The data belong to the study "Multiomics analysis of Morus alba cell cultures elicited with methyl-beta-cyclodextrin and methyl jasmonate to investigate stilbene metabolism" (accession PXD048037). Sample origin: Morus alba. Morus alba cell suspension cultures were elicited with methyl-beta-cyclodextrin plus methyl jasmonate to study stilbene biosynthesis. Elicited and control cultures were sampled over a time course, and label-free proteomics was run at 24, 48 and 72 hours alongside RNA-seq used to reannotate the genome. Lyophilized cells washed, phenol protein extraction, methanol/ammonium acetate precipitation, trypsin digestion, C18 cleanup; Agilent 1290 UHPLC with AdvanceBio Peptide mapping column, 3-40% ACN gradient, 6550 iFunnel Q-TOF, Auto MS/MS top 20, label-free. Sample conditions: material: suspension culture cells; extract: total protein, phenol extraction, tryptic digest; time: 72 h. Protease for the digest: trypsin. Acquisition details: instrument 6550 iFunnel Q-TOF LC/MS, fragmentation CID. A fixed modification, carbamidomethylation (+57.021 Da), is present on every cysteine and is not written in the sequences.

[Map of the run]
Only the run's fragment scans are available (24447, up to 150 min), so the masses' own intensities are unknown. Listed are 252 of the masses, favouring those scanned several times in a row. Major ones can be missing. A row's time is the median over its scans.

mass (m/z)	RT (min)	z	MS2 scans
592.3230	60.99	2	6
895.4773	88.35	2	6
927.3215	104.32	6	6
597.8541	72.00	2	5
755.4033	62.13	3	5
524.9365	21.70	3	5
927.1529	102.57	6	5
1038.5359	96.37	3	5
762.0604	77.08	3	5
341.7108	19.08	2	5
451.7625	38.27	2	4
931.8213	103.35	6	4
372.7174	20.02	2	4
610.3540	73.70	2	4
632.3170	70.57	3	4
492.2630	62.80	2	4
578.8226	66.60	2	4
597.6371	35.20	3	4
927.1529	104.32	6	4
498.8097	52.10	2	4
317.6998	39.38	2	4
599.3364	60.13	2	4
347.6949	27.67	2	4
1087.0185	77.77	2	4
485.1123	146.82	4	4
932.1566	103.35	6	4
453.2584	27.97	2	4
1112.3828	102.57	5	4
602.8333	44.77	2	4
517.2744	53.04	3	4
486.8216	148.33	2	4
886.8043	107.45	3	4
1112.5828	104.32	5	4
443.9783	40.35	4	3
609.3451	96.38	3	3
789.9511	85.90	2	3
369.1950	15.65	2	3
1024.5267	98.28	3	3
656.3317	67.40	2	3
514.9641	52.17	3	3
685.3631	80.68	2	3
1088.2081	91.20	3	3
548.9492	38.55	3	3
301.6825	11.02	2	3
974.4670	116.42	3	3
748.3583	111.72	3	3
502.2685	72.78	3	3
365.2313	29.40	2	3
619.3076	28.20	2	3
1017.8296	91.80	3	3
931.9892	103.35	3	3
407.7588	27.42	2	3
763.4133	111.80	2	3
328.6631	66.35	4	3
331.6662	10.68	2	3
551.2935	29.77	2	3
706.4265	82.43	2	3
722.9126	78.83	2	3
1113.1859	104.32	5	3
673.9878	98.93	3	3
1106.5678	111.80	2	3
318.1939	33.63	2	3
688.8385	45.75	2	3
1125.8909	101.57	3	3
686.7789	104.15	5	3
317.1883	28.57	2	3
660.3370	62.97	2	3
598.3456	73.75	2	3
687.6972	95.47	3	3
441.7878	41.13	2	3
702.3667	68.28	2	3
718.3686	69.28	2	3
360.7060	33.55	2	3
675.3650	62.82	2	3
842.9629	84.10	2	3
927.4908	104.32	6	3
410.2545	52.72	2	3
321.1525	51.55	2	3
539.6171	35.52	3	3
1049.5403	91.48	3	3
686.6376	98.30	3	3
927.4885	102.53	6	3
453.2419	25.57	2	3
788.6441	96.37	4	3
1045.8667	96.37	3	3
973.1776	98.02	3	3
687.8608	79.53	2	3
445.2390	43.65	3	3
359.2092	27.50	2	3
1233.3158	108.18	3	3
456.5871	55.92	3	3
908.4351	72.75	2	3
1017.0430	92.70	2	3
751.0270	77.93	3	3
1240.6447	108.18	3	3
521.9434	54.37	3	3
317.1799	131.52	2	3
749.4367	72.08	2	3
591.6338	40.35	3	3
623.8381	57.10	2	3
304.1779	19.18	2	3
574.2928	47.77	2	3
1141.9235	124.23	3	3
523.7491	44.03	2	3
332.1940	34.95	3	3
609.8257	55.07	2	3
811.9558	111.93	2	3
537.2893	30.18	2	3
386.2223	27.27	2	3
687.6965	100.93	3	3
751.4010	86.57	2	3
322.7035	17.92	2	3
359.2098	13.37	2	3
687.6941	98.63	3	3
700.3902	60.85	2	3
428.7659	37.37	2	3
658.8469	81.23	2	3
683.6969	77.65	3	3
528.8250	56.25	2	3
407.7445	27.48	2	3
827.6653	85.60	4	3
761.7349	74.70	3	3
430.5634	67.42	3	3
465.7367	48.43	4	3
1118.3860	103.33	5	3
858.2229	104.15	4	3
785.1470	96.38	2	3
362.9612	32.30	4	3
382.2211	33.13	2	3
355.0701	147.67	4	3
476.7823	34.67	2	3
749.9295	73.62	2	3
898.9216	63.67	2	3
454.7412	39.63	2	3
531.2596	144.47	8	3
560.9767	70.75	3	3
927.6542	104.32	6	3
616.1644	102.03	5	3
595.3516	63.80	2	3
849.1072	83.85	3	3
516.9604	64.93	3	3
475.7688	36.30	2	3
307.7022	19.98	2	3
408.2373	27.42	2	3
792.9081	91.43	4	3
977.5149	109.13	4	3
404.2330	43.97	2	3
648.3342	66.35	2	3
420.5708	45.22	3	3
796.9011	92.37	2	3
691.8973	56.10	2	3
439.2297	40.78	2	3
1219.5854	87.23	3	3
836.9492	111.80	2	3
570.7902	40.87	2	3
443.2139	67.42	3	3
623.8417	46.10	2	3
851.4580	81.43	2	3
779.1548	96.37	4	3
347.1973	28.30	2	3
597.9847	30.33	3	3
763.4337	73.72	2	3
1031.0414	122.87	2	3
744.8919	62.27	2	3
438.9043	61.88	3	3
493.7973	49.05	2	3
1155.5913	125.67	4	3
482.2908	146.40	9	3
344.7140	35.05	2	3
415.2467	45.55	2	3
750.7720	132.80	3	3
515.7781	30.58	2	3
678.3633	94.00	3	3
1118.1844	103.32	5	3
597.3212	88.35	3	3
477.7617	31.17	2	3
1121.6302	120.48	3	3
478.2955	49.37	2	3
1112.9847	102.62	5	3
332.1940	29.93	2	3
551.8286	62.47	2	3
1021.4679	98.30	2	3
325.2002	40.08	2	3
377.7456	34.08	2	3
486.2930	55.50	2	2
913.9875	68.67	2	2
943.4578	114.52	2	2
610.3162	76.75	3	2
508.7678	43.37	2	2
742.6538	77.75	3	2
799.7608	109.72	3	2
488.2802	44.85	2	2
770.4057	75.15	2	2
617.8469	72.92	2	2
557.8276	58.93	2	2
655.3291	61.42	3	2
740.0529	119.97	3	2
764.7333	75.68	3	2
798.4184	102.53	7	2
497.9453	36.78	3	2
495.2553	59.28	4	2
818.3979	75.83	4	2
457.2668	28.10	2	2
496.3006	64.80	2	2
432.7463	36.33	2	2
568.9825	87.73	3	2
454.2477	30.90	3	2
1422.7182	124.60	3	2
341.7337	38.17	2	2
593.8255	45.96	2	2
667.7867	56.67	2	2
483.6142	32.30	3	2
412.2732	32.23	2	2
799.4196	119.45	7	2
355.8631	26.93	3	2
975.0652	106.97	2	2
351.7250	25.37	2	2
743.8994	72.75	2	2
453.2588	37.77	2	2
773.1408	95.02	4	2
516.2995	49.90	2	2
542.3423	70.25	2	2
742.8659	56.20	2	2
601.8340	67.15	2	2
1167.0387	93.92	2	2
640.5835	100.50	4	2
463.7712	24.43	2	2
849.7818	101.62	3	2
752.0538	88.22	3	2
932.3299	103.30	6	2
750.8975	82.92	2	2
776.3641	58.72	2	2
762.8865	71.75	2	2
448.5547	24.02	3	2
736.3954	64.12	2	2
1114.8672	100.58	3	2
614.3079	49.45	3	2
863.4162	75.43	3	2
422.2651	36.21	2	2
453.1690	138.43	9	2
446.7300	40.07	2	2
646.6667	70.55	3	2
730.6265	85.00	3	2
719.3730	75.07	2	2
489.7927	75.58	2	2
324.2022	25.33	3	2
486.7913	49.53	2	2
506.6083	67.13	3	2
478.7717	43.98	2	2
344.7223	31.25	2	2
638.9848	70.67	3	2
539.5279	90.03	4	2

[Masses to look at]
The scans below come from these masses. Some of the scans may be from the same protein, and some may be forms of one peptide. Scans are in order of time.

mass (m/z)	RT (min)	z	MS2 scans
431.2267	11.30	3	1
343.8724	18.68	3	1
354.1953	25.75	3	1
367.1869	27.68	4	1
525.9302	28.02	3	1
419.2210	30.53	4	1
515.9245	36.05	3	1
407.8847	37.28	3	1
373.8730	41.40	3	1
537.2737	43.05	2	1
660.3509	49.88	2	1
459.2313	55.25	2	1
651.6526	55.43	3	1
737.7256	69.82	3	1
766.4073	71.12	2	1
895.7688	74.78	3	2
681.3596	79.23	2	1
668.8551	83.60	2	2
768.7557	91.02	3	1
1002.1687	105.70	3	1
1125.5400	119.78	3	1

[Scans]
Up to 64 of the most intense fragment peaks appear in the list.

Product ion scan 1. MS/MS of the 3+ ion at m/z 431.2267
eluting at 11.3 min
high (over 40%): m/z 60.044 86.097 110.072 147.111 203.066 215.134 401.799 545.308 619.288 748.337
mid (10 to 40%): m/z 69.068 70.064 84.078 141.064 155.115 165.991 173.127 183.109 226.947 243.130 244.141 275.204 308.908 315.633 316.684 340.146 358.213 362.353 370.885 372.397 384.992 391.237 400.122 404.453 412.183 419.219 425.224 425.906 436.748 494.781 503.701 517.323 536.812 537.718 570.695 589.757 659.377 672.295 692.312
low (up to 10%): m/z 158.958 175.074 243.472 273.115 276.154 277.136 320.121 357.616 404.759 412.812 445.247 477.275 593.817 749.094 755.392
First choice: SDTVKEDIEKK - fairly confident
Assigned peaks: {"a1": 60.044, "imm L/I": 86.097, "y1": 147.111, "b2": 203.066, "y2": 275.204, "parent-H2O+++": 425.224, "y7++": 445.247, "y8++": 494.781, "y4": 517.323, "y9++": 545.308, "y10-H2O++": 593.817}

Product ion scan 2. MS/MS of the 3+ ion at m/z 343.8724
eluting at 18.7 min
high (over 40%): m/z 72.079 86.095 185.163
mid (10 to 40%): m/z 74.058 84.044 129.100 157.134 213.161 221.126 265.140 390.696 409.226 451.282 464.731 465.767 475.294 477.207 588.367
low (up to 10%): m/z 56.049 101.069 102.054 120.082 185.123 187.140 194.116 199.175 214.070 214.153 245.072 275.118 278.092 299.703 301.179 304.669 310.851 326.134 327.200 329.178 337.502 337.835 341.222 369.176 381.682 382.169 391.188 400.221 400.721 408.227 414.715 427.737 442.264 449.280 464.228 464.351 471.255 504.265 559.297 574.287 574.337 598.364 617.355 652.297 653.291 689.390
First choice: VLQISGERK - leaning
Assigned peaks: {"imm V": 72.079, "imm E-H2O": 84.044, "imm L/I": 86.095, "imm E": 102.054, "a2": 185.163, "b2": 213.161, "y8+++": 310.851, "b3": 341.222, "y7-H2O++": 400.221, "y7-NH3++": 400.721, "y7++": 409.226, "LQIS internal": 442.264, "y8++": 465.767, "b6": 598.364, "y6": 689.390}

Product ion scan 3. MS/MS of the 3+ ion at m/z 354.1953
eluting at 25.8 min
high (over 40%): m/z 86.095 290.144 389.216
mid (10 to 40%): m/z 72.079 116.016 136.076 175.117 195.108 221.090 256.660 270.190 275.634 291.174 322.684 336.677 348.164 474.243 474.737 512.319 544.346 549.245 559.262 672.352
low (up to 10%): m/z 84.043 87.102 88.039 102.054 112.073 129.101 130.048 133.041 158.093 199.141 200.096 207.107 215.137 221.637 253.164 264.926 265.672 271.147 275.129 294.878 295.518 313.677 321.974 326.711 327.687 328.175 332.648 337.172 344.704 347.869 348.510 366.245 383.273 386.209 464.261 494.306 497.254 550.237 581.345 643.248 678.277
First choice: IRIECVDR - fairly confident
Assigned peaks: {"imm V": 72.079, "imm E-H2O": 84.043, "imm L/I": 86.095, "imm D": 88.039, "imm E": 102.054, "imm C(cam)": 133.041, "y1-NH3": 158.093, "y1": 175.117, "y3++": 195.108, "b2-NH3": 253.164, "b4++": 256.660, "b2": 270.190, "y4++": 275.129, "y2": 290.144, "b5++": 336.677, "parent-NH3+++": 348.510, "b3-NH3": 366.245, "b3": 383.273, "b6++": 386.209, "y3": 389.216, "y7++": 474.243, "b4-H2O": 494.306, "b4": 512.319, "y4": 549.245, "RIEC internal": 559.262, "b5": 672.352, "y5": 678.277}

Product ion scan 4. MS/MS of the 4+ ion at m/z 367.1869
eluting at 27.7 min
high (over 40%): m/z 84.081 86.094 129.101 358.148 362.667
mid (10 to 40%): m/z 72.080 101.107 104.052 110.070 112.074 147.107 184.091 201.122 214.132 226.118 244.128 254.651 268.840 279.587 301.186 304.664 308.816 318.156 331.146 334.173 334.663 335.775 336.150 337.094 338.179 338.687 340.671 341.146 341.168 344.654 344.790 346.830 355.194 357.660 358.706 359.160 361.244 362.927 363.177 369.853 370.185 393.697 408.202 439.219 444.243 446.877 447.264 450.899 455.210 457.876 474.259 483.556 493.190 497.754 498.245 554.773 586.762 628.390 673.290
First choice: DKDLAHIEEHMK - fairly confident
Assigned peaks: {"imm K-NH3": 84.081, "imm L/I": 86.094, "imm K": 101.107, "imm M": 104.052, "imm H": 110.070, "y1-H2O": 129.101, "b2-H2O": 226.118, "b2": 244.128, "b6++": 340.671, "b3-H2O": 341.146, "b3": 359.160, "parent-NH3++++": 362.927, "parent-NH3++++ iso1": 363.177, "y9+++": 369.853, "y9+++ iso1": 370.185, "y6++": 393.697, "y10+++": 408.202, "y11+++": 450.899, "b4-NH3": 455.210, "y5": 673.290}

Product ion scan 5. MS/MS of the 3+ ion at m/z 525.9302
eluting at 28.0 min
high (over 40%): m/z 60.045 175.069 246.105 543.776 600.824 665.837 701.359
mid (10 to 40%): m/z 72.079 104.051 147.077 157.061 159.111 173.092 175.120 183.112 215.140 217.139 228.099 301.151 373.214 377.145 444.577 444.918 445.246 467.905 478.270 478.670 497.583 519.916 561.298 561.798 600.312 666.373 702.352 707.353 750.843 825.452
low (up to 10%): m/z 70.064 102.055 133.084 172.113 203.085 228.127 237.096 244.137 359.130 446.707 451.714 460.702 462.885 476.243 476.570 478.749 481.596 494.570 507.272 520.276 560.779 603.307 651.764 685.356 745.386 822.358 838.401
First choice: no peptide assigned

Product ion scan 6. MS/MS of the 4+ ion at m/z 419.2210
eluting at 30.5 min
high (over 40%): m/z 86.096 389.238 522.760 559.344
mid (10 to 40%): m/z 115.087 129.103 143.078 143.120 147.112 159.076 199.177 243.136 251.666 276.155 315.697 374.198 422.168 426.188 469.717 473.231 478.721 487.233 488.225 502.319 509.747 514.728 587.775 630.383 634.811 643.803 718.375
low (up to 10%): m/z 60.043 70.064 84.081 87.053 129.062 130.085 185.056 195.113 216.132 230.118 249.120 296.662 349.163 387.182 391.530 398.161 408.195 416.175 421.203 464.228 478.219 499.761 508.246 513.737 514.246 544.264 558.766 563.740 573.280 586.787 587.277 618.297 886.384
First choice: KEENKDASAAAGLLEK - fairly confident
Assigned peaks: {"imm S": 60.043, "imm K-NH3": 84.081, "imm L/I": 86.096, "y1-H2O": 129.103, "y1-NH3": 130.085, "y1": 147.112, "AS internal": 159.076, "y4++": 251.666, "y2": 276.155, "y6++": 315.697, "b3": 387.182, "y3": 389.238, "b12+++": 391.530, "b7++": 408.195, "b9-H2O++": 478.219, "b9-NH3++": 478.721, "b9++": 487.233, "y4": 502.319, "b10-H2O++": 513.737, "b10-NH3++": 514.246, "b10++": 522.760, "y5": 559.344, "b12++": 586.787, "y6": 630.383, "b13-NH3++": 634.811}

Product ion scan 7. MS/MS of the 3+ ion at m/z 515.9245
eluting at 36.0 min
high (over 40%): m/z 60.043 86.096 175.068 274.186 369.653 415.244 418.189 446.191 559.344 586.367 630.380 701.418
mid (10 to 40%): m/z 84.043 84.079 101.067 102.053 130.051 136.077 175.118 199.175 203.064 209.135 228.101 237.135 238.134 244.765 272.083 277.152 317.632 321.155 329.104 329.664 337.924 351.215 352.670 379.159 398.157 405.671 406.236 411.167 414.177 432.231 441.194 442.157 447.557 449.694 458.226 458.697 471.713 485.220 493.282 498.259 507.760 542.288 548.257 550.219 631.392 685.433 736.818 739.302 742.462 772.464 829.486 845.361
First choice: EENKDASAAAGLLEK - fairly confident
Assigned peaks: {"imm S": 60.043, "imm E-H2O": 84.043, "imm L/I": 86.096, "y7++": 351.215, "b8-H2O++": 414.177, "b9-H2O++": 449.694, "b10-H2O++": 485.220, "y5": 559.344, "y6": 630.380, "y7": 701.418, "b8": 845.361}

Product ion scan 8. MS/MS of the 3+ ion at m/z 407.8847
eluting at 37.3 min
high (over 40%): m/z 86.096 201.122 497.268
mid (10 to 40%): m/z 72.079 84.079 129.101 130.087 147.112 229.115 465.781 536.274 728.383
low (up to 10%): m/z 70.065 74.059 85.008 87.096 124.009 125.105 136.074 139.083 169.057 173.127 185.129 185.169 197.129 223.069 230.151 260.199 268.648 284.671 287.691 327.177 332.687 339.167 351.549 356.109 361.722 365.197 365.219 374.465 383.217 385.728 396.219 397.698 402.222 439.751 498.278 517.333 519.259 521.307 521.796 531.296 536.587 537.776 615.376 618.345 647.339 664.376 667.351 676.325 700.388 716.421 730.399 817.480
First choice: DLDLTKPTYR - fairly confident
Assigned peaks: {"imm P": 70.065, "imm T": 74.059, "imm K-NH3": 84.079, "imm L/I": 86.096, "imm Y": 136.074, "a2": 201.122, "b2": 229.115, "y4++": 268.648, "y5++": 332.687, "y6++": 383.217, "y7++": 439.751, "y8++": 497.268, "y4-NH3": 519.259, "y4": 536.274, "y5-NH3": 647.339, "y5": 664.376}

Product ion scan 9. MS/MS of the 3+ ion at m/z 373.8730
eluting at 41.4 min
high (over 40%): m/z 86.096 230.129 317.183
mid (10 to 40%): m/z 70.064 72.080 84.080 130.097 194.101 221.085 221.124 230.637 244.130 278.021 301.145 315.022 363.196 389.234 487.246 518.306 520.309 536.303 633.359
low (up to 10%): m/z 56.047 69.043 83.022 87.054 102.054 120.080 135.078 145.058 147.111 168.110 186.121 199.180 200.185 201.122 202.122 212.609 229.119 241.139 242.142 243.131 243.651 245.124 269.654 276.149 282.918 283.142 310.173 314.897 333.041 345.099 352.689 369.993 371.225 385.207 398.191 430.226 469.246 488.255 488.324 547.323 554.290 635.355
First choice: GKDSVPFLEK - confident
Assigned peaks: {"imm P": 70.064, "imm V": 72.080, "imm K-NH3": 84.080, "imm L/I": 86.096, "imm E": 102.054, "imm F": 120.080, "y1": 147.111, "b2-H2O": 168.110, "b2": 186.121, "LE internal": 243.131, "b5++": 244.130, "PF internal": 245.124, "y2": 276.149, "b3-H2O": 283.142, "b3": 301.145, "y5++": 317.183, "y3-H2O": 371.225, "y3": 389.234, "KDSV internal": 430.226, "b5-H2O": 469.246, "b5": 487.246, "y4-H2O": 518.306, "y4": 536.303, "y5": 633.359}

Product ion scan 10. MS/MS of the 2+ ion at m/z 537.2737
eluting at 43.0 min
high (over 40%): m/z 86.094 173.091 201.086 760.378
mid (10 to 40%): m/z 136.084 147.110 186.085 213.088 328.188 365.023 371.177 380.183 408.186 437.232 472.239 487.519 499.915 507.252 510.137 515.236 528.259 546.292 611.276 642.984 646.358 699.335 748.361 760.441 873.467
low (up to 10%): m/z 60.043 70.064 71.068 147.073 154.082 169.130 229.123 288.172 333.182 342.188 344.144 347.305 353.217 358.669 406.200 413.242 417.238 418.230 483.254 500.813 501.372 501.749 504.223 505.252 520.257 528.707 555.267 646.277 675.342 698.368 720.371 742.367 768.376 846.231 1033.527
First choice: AELDVELER - fairly confident
Assigned peaks: {"imm L/I": 86.094, "a2": 173.091, "b2": 201.086, "DVE internal": 344.144, "y3": 417.238, "y7++": 437.232, "y8++": 501.749, "b5": 528.259, "y4": 546.292, "y6-H2O": 742.367, "y6": 760.378, "y7": 873.467}

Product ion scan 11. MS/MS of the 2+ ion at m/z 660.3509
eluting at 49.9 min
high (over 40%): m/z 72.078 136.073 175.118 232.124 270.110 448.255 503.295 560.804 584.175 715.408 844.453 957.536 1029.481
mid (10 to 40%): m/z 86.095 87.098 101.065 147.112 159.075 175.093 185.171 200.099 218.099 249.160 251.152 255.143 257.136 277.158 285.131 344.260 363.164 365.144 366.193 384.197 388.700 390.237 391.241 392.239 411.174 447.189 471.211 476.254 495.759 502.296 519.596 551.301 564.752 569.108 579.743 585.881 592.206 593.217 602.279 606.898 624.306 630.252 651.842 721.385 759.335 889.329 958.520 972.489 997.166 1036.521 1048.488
First choice: AGAYLENVEVVR - confident
Assigned peaks: {"imm V": 72.078, "imm L/I": 86.095, "y1": 175.118, "b3": 200.099, "b4": 363.164, "a5": 448.255, "b5": 476.254, "y4": 502.296, "y9++": 560.804, "parent-NH3++": 651.842, "y6": 715.408, "y7": 844.453, "y8": 957.536, "b10-NH3": 1029.481}

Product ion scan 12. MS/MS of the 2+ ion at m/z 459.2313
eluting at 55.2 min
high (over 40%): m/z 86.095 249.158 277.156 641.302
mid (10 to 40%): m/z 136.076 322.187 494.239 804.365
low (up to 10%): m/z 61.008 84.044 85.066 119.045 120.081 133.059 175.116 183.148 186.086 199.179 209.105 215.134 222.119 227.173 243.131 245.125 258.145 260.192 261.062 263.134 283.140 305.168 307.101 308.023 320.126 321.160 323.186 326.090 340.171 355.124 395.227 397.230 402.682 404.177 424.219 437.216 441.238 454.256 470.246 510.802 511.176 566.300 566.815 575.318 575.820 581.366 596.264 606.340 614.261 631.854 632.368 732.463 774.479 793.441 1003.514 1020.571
First choice: IYFGDFR - confident
Assigned peaks: {"imm L/I": 86.095, "imm F": 120.081, "imm Y": 136.076, "y1": 175.116, "a2": 249.158, "b2": 277.156, "y5++": 321.160, "y2": 322.187, "y6++": 402.682, "b3": 424.219, "y3": 437.216, "y4": 494.239, "b5": 596.264, "y5": 641.302, "y6": 804.365}

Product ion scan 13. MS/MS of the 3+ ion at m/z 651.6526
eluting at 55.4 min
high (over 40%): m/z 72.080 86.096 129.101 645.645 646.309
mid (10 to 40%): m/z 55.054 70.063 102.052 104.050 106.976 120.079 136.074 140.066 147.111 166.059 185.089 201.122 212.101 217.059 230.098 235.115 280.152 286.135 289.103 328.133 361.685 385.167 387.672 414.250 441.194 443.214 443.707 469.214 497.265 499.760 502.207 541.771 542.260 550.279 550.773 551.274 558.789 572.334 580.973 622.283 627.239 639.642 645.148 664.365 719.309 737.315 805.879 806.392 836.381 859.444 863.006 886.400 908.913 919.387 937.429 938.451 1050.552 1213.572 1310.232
First choice: no reliable match

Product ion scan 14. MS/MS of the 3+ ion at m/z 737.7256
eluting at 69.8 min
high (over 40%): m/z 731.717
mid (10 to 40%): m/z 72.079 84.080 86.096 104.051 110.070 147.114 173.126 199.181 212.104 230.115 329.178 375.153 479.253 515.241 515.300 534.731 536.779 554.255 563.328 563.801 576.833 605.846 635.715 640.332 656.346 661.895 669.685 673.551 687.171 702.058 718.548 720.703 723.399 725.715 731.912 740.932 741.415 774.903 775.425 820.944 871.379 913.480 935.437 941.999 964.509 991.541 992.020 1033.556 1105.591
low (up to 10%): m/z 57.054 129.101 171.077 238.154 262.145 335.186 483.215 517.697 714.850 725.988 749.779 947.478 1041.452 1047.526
First choice: QTVGNACGTIGLLHAVGNITSK - fairly confident
Assigned peaks: {"imm V": 72.079, "imm L/I": 86.096, "imm H": 110.070, "y1": 147.114, "b2-H2O": 212.104, "b2": 230.115, "b3": 329.178, "b5-NH3": 483.215, "b6-NH3": 554.255, "y13++": 661.895, "parent-H2O+++": 731.717, "y15++": 740.932, "y16++": 820.944, "b9-H2O": 871.379, "y18++": 913.480, "y19++": 941.999, "y20++": 991.541, "y21-NH3++": 1033.556}

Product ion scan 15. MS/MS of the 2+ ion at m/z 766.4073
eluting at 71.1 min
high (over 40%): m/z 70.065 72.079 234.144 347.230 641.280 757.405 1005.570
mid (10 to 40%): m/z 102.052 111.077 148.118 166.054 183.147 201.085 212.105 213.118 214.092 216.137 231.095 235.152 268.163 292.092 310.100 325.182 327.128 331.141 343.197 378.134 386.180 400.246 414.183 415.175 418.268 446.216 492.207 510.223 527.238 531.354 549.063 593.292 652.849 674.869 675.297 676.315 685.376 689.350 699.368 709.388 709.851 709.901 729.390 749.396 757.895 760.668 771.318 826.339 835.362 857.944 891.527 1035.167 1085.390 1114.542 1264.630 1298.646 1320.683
First choice: NPDSLNFNVIAISK - confident
Assigned peaks: {"imm P": 70.065, "imm V": 72.079, "b2": 212.105, "y2-H2O": 216.137, "y2": 234.144, "b3-NH3": 310.100, "b3": 327.128, "y3": 347.230, "y4": 418.268, "b5-NH3": 510.223, "b5": 527.238, "y5": 531.354, "b6": 641.280, "y13++": 709.388, "parent-H2O++": 757.405, "parent-NH3++": 757.895, "b7-NH3": 771.318, "y8": 891.527, "y9": 1005.570, "b10": 1114.542}

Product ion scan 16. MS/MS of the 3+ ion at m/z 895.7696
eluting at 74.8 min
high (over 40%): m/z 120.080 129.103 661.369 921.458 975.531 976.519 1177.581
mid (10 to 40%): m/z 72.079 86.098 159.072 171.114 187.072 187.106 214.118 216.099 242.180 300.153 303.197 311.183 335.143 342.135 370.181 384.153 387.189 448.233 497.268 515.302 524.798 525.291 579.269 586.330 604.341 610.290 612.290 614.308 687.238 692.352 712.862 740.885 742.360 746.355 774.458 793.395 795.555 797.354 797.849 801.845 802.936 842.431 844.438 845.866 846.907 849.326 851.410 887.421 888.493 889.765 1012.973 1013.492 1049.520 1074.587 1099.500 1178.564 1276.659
First choice: EGSLKPEDYEGGTFTVSNLGGPFGVK - fairly confident
Assigned peaks: {"imm V": 72.079, "imm L/I": 86.098, "imm F": 120.080, "y1-H2O": 129.103, "b2": 187.072, "GGT internal": 216.099, "y3": 303.197, "b4": 387.189, "b5-H2O": 497.268, "y6": 604.341, "y7": 661.369, "y15++": 740.885, "y8": 774.458, "b15-H2O++": 797.354, "b15-NH3++": 797.849, "b16-H2O++": 846.907, "y9": 888.493, "parent-H2O+++": 889.765, "y10": 975.531, "b19++": 1012.973, "y11": 1074.587}

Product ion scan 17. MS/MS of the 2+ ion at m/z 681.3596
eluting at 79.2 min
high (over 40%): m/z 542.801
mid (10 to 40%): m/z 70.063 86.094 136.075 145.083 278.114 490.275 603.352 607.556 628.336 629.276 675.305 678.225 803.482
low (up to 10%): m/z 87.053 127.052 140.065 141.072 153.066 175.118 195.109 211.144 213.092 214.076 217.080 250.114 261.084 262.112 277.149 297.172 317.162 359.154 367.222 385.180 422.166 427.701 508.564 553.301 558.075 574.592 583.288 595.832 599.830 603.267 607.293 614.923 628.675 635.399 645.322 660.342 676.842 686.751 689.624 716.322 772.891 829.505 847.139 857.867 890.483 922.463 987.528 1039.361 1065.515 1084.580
First choice: YNPPWTLPAFR - fairly confident
Assigned peaks: {"imm P": 70.063, "imm L/I": 86.094, "imm Y": 136.075, "y1": 175.118, "LP internal": 211.144, "a2": 250.114, "b2-NH3": 261.084, "b2": 278.114, "y4": 490.275, "y9++": 542.801, "y10++": 599.830, "y5": 603.352, "y7": 890.483, "y8": 987.528, "y9": 1084.580}

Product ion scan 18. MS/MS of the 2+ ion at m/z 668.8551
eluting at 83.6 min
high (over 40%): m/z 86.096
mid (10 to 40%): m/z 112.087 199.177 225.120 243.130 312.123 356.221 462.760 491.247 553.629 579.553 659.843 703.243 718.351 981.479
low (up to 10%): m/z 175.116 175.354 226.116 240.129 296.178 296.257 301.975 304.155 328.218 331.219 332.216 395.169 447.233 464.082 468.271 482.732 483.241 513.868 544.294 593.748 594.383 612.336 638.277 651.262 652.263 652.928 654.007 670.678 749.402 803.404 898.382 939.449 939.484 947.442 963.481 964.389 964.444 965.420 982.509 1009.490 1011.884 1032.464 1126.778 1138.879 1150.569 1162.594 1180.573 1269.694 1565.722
First choice: (ac)-SLIPSFFDGRR - fairly confident
Assigned peaks: {"imm L/I": 86.096, "imm R-NH3": 112.087, "y1": 175.116, "b2-H2O": 225.120, "b2": 243.130, "a3": 328.218, "y2": 331.219, "b3": 356.221, "y8-NH3++": 482.732, "y8++": 491.247, "parent-H2O++": 659.843, "y8-H2O": 963.481, "y8": 981.479, "b10": 1162.594}

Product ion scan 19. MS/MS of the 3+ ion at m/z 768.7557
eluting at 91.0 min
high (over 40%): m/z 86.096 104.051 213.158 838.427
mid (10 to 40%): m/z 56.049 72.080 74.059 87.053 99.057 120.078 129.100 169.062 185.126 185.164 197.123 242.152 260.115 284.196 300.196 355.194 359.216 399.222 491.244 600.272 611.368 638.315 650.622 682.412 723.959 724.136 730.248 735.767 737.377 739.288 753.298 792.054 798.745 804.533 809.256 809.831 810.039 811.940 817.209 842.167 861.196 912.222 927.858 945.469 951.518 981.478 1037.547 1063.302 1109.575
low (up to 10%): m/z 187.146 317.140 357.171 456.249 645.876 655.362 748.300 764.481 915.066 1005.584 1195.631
First choice: LVIADVAGLANGTGTLTVFTNEK - fairly confident
Assigned peaks: {"imm V": 72.080, "y1++": 74.059, "imm L/I": 86.096, "imm N": 87.053, "imm F": 120.078, "y1-H2O": 129.100, "IA internal": 185.126, "a2": 185.164, "b2": 213.158, "VIA internal": 284.196, "VIAD internal": 399.222, "y4": 491.244, "b6": 611.368, "y5": 638.315, "b7": 682.412, "y6": 737.377, "y7": 838.427, "y19-H2O++": 945.469, "y8": 951.518, "y20-NH3++": 981.478, "y21-H2O++": 1037.547, "y10": 1109.575}

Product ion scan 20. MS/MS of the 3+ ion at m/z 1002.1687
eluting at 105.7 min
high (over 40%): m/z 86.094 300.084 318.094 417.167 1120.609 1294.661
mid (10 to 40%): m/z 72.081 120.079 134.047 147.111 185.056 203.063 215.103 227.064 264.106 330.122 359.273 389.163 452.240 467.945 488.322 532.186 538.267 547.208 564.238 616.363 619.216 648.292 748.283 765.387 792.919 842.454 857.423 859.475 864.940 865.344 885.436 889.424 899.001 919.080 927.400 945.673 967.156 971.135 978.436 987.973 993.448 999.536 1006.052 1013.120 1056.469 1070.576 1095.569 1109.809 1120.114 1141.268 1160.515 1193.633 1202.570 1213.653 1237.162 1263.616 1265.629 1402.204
First choice: DSDVDSFVEDVLVNEKPWASGVQEVLK - confident
Assigned peaks: {"imm V": 72.081, "imm L/I": 86.094, "imm F": 120.079, "y1": 147.111, "b2-H2O": 185.056, "b2": 203.063, "DV internal": 215.103, "b3-H2O": 300.084, "b3": 318.094, "a4": 389.163, "b4": 417.167, "b5": 532.186, "y5": 616.363, "b6": 619.216, "b7-H2O": 748.283, "y14++": 792.919, "y15++": 842.454, "y8": 859.475, "b8": 865.344, "y16++": 899.001, "y18++": 1006.052, "y19++": 1070.576, "y20++": 1120.114, "y20++ iso1": 1120.609, "y21++": 1193.633, "y11": 1213.653, "y22++": 1237.162, "y23++": 1294.661}

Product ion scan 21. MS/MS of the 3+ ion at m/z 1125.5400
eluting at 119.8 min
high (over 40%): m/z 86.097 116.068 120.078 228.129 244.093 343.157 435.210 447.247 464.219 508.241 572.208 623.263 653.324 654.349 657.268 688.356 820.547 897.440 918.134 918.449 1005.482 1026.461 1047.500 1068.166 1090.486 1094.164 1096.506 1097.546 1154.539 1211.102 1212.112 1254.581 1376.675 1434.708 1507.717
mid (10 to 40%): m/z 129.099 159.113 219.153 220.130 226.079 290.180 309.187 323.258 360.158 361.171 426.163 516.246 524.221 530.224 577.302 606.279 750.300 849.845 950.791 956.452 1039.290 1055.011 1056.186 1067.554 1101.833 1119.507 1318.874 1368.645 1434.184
First choice: SSSVFDPFSLDVWDPFKDFSVHFPSELSR - fairly confident
Assigned peaks: {"imm L/I": 86.097, "imm F": 120.078, "b3-H2O": 244.093, "b4-H2O": 343.157, "b4": 361.171, "b5": 508.241, "b6": 623.263, "y11++": 653.324, "y6": 688.356, "b18-H2O++": 1026.461, "y17++": 1047.500, "y19++": 1154.539, "y20++": 1211.102, "y23++": 1376.675, "y24++": 1434.184, "y25++": 1507.717}

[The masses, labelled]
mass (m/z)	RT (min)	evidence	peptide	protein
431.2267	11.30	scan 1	SDTVKEDIEKK	Ran-binding protein 1-b-like protein (W9RUR3)
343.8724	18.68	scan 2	VLQISGERK (uncertain)	SHSP domain-containing protein (W9QE87), if the peptide is right
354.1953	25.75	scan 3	IRIECVDR	Pollen-specific protein C13 (W9SH60)
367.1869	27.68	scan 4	DKDLAHIEEHMK	Aminomethyltransferase (W9RJW9)
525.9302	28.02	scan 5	unknown	-
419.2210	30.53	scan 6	KEENKDASAAAGLLEK	Ran-binding protein 1-b-like protein (W9RUR3)
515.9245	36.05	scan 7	EENKDASAAAGLLEK	Ran-binding protein 1-b-like protein (W9RUR3)
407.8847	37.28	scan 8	DLDLTKPTYR	Small ribosomal subunit protein bS18c (W9RTR0)
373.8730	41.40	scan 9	GKDSVPFLEK	Aminomethyltransferase (W9RJW9)
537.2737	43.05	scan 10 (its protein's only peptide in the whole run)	AELDVELER	NAB domain-containing protein (W9SEL6) (rests on one peptide)
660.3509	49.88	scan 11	AGAYLENVEVVR	Pectinesterase (W9QFI6)
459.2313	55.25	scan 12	IYFGDFR	Aminomethyltransferase (W9RJW9)
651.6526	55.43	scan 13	unknown	-
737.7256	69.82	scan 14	QTVGNACGTIGLLHAVGNITSK	ubiquitinyl hydrolase 1 (W9RXQ9)
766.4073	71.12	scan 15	NPDSLNFNVIAISK	ubiquitinyl hydrolase 1 (W9RXQ9)
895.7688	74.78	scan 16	EGSLKPEDYEGGTFTVSNLGGPFGVK	Acetyltransferase component of pyruvate dehydrogenase complex (W9QG40)
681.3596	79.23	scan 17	YNPPWTLPAFR	Heme-binding-like protein (W9RGH7)
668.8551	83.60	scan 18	(ac)-SLIPSFFDGRR	a variant or close relative of SHSP domain-containing protein (W9QE87)
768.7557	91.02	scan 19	LVIADVAGLANGTGTLTVFTNEK	Aminomethyltransferase (W9RJW9)
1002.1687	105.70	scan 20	DSDVDSFVEDVLVNEKPWASGVQEVLK	Altered inheritance of mitochondria protein 32 (W9SPZ8)
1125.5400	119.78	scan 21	SSSVFDPFSLDVWDPFKDFSVHFPSELSR	SHSP domain-containing protein (W9QE87)

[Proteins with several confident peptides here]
- Scans 1, 6 and 7: 3 peptides of Ran-binding protein 1-b-like protein (L484_007590, W9RUR3, Morus notabilis). These scans cover residues 161-176 and 204-214 of its 222 residues.
- Scans 4, 9, 12 and 19: 4 peptides of Aminomethyltransferase (L484_014190, W9RJW9, Morus notabilis). These scans cover residues 93-125, 152-163 and 205-211 of its 407 residues.
- Scans 14 and 15: 2 peptides of ubiquitinyl hydrolase 1 (L484_024018, W9RXQ9, Morus notabilis). These scans cover residues 93-114 and 217-230 of its 647 residues.
- Scans 18 and 21: 2 peptides of SHSP domain-containing protein (L484_006026, W9QE87, Morus notabilis) or of its close relatives. Scan 2 may belong here too.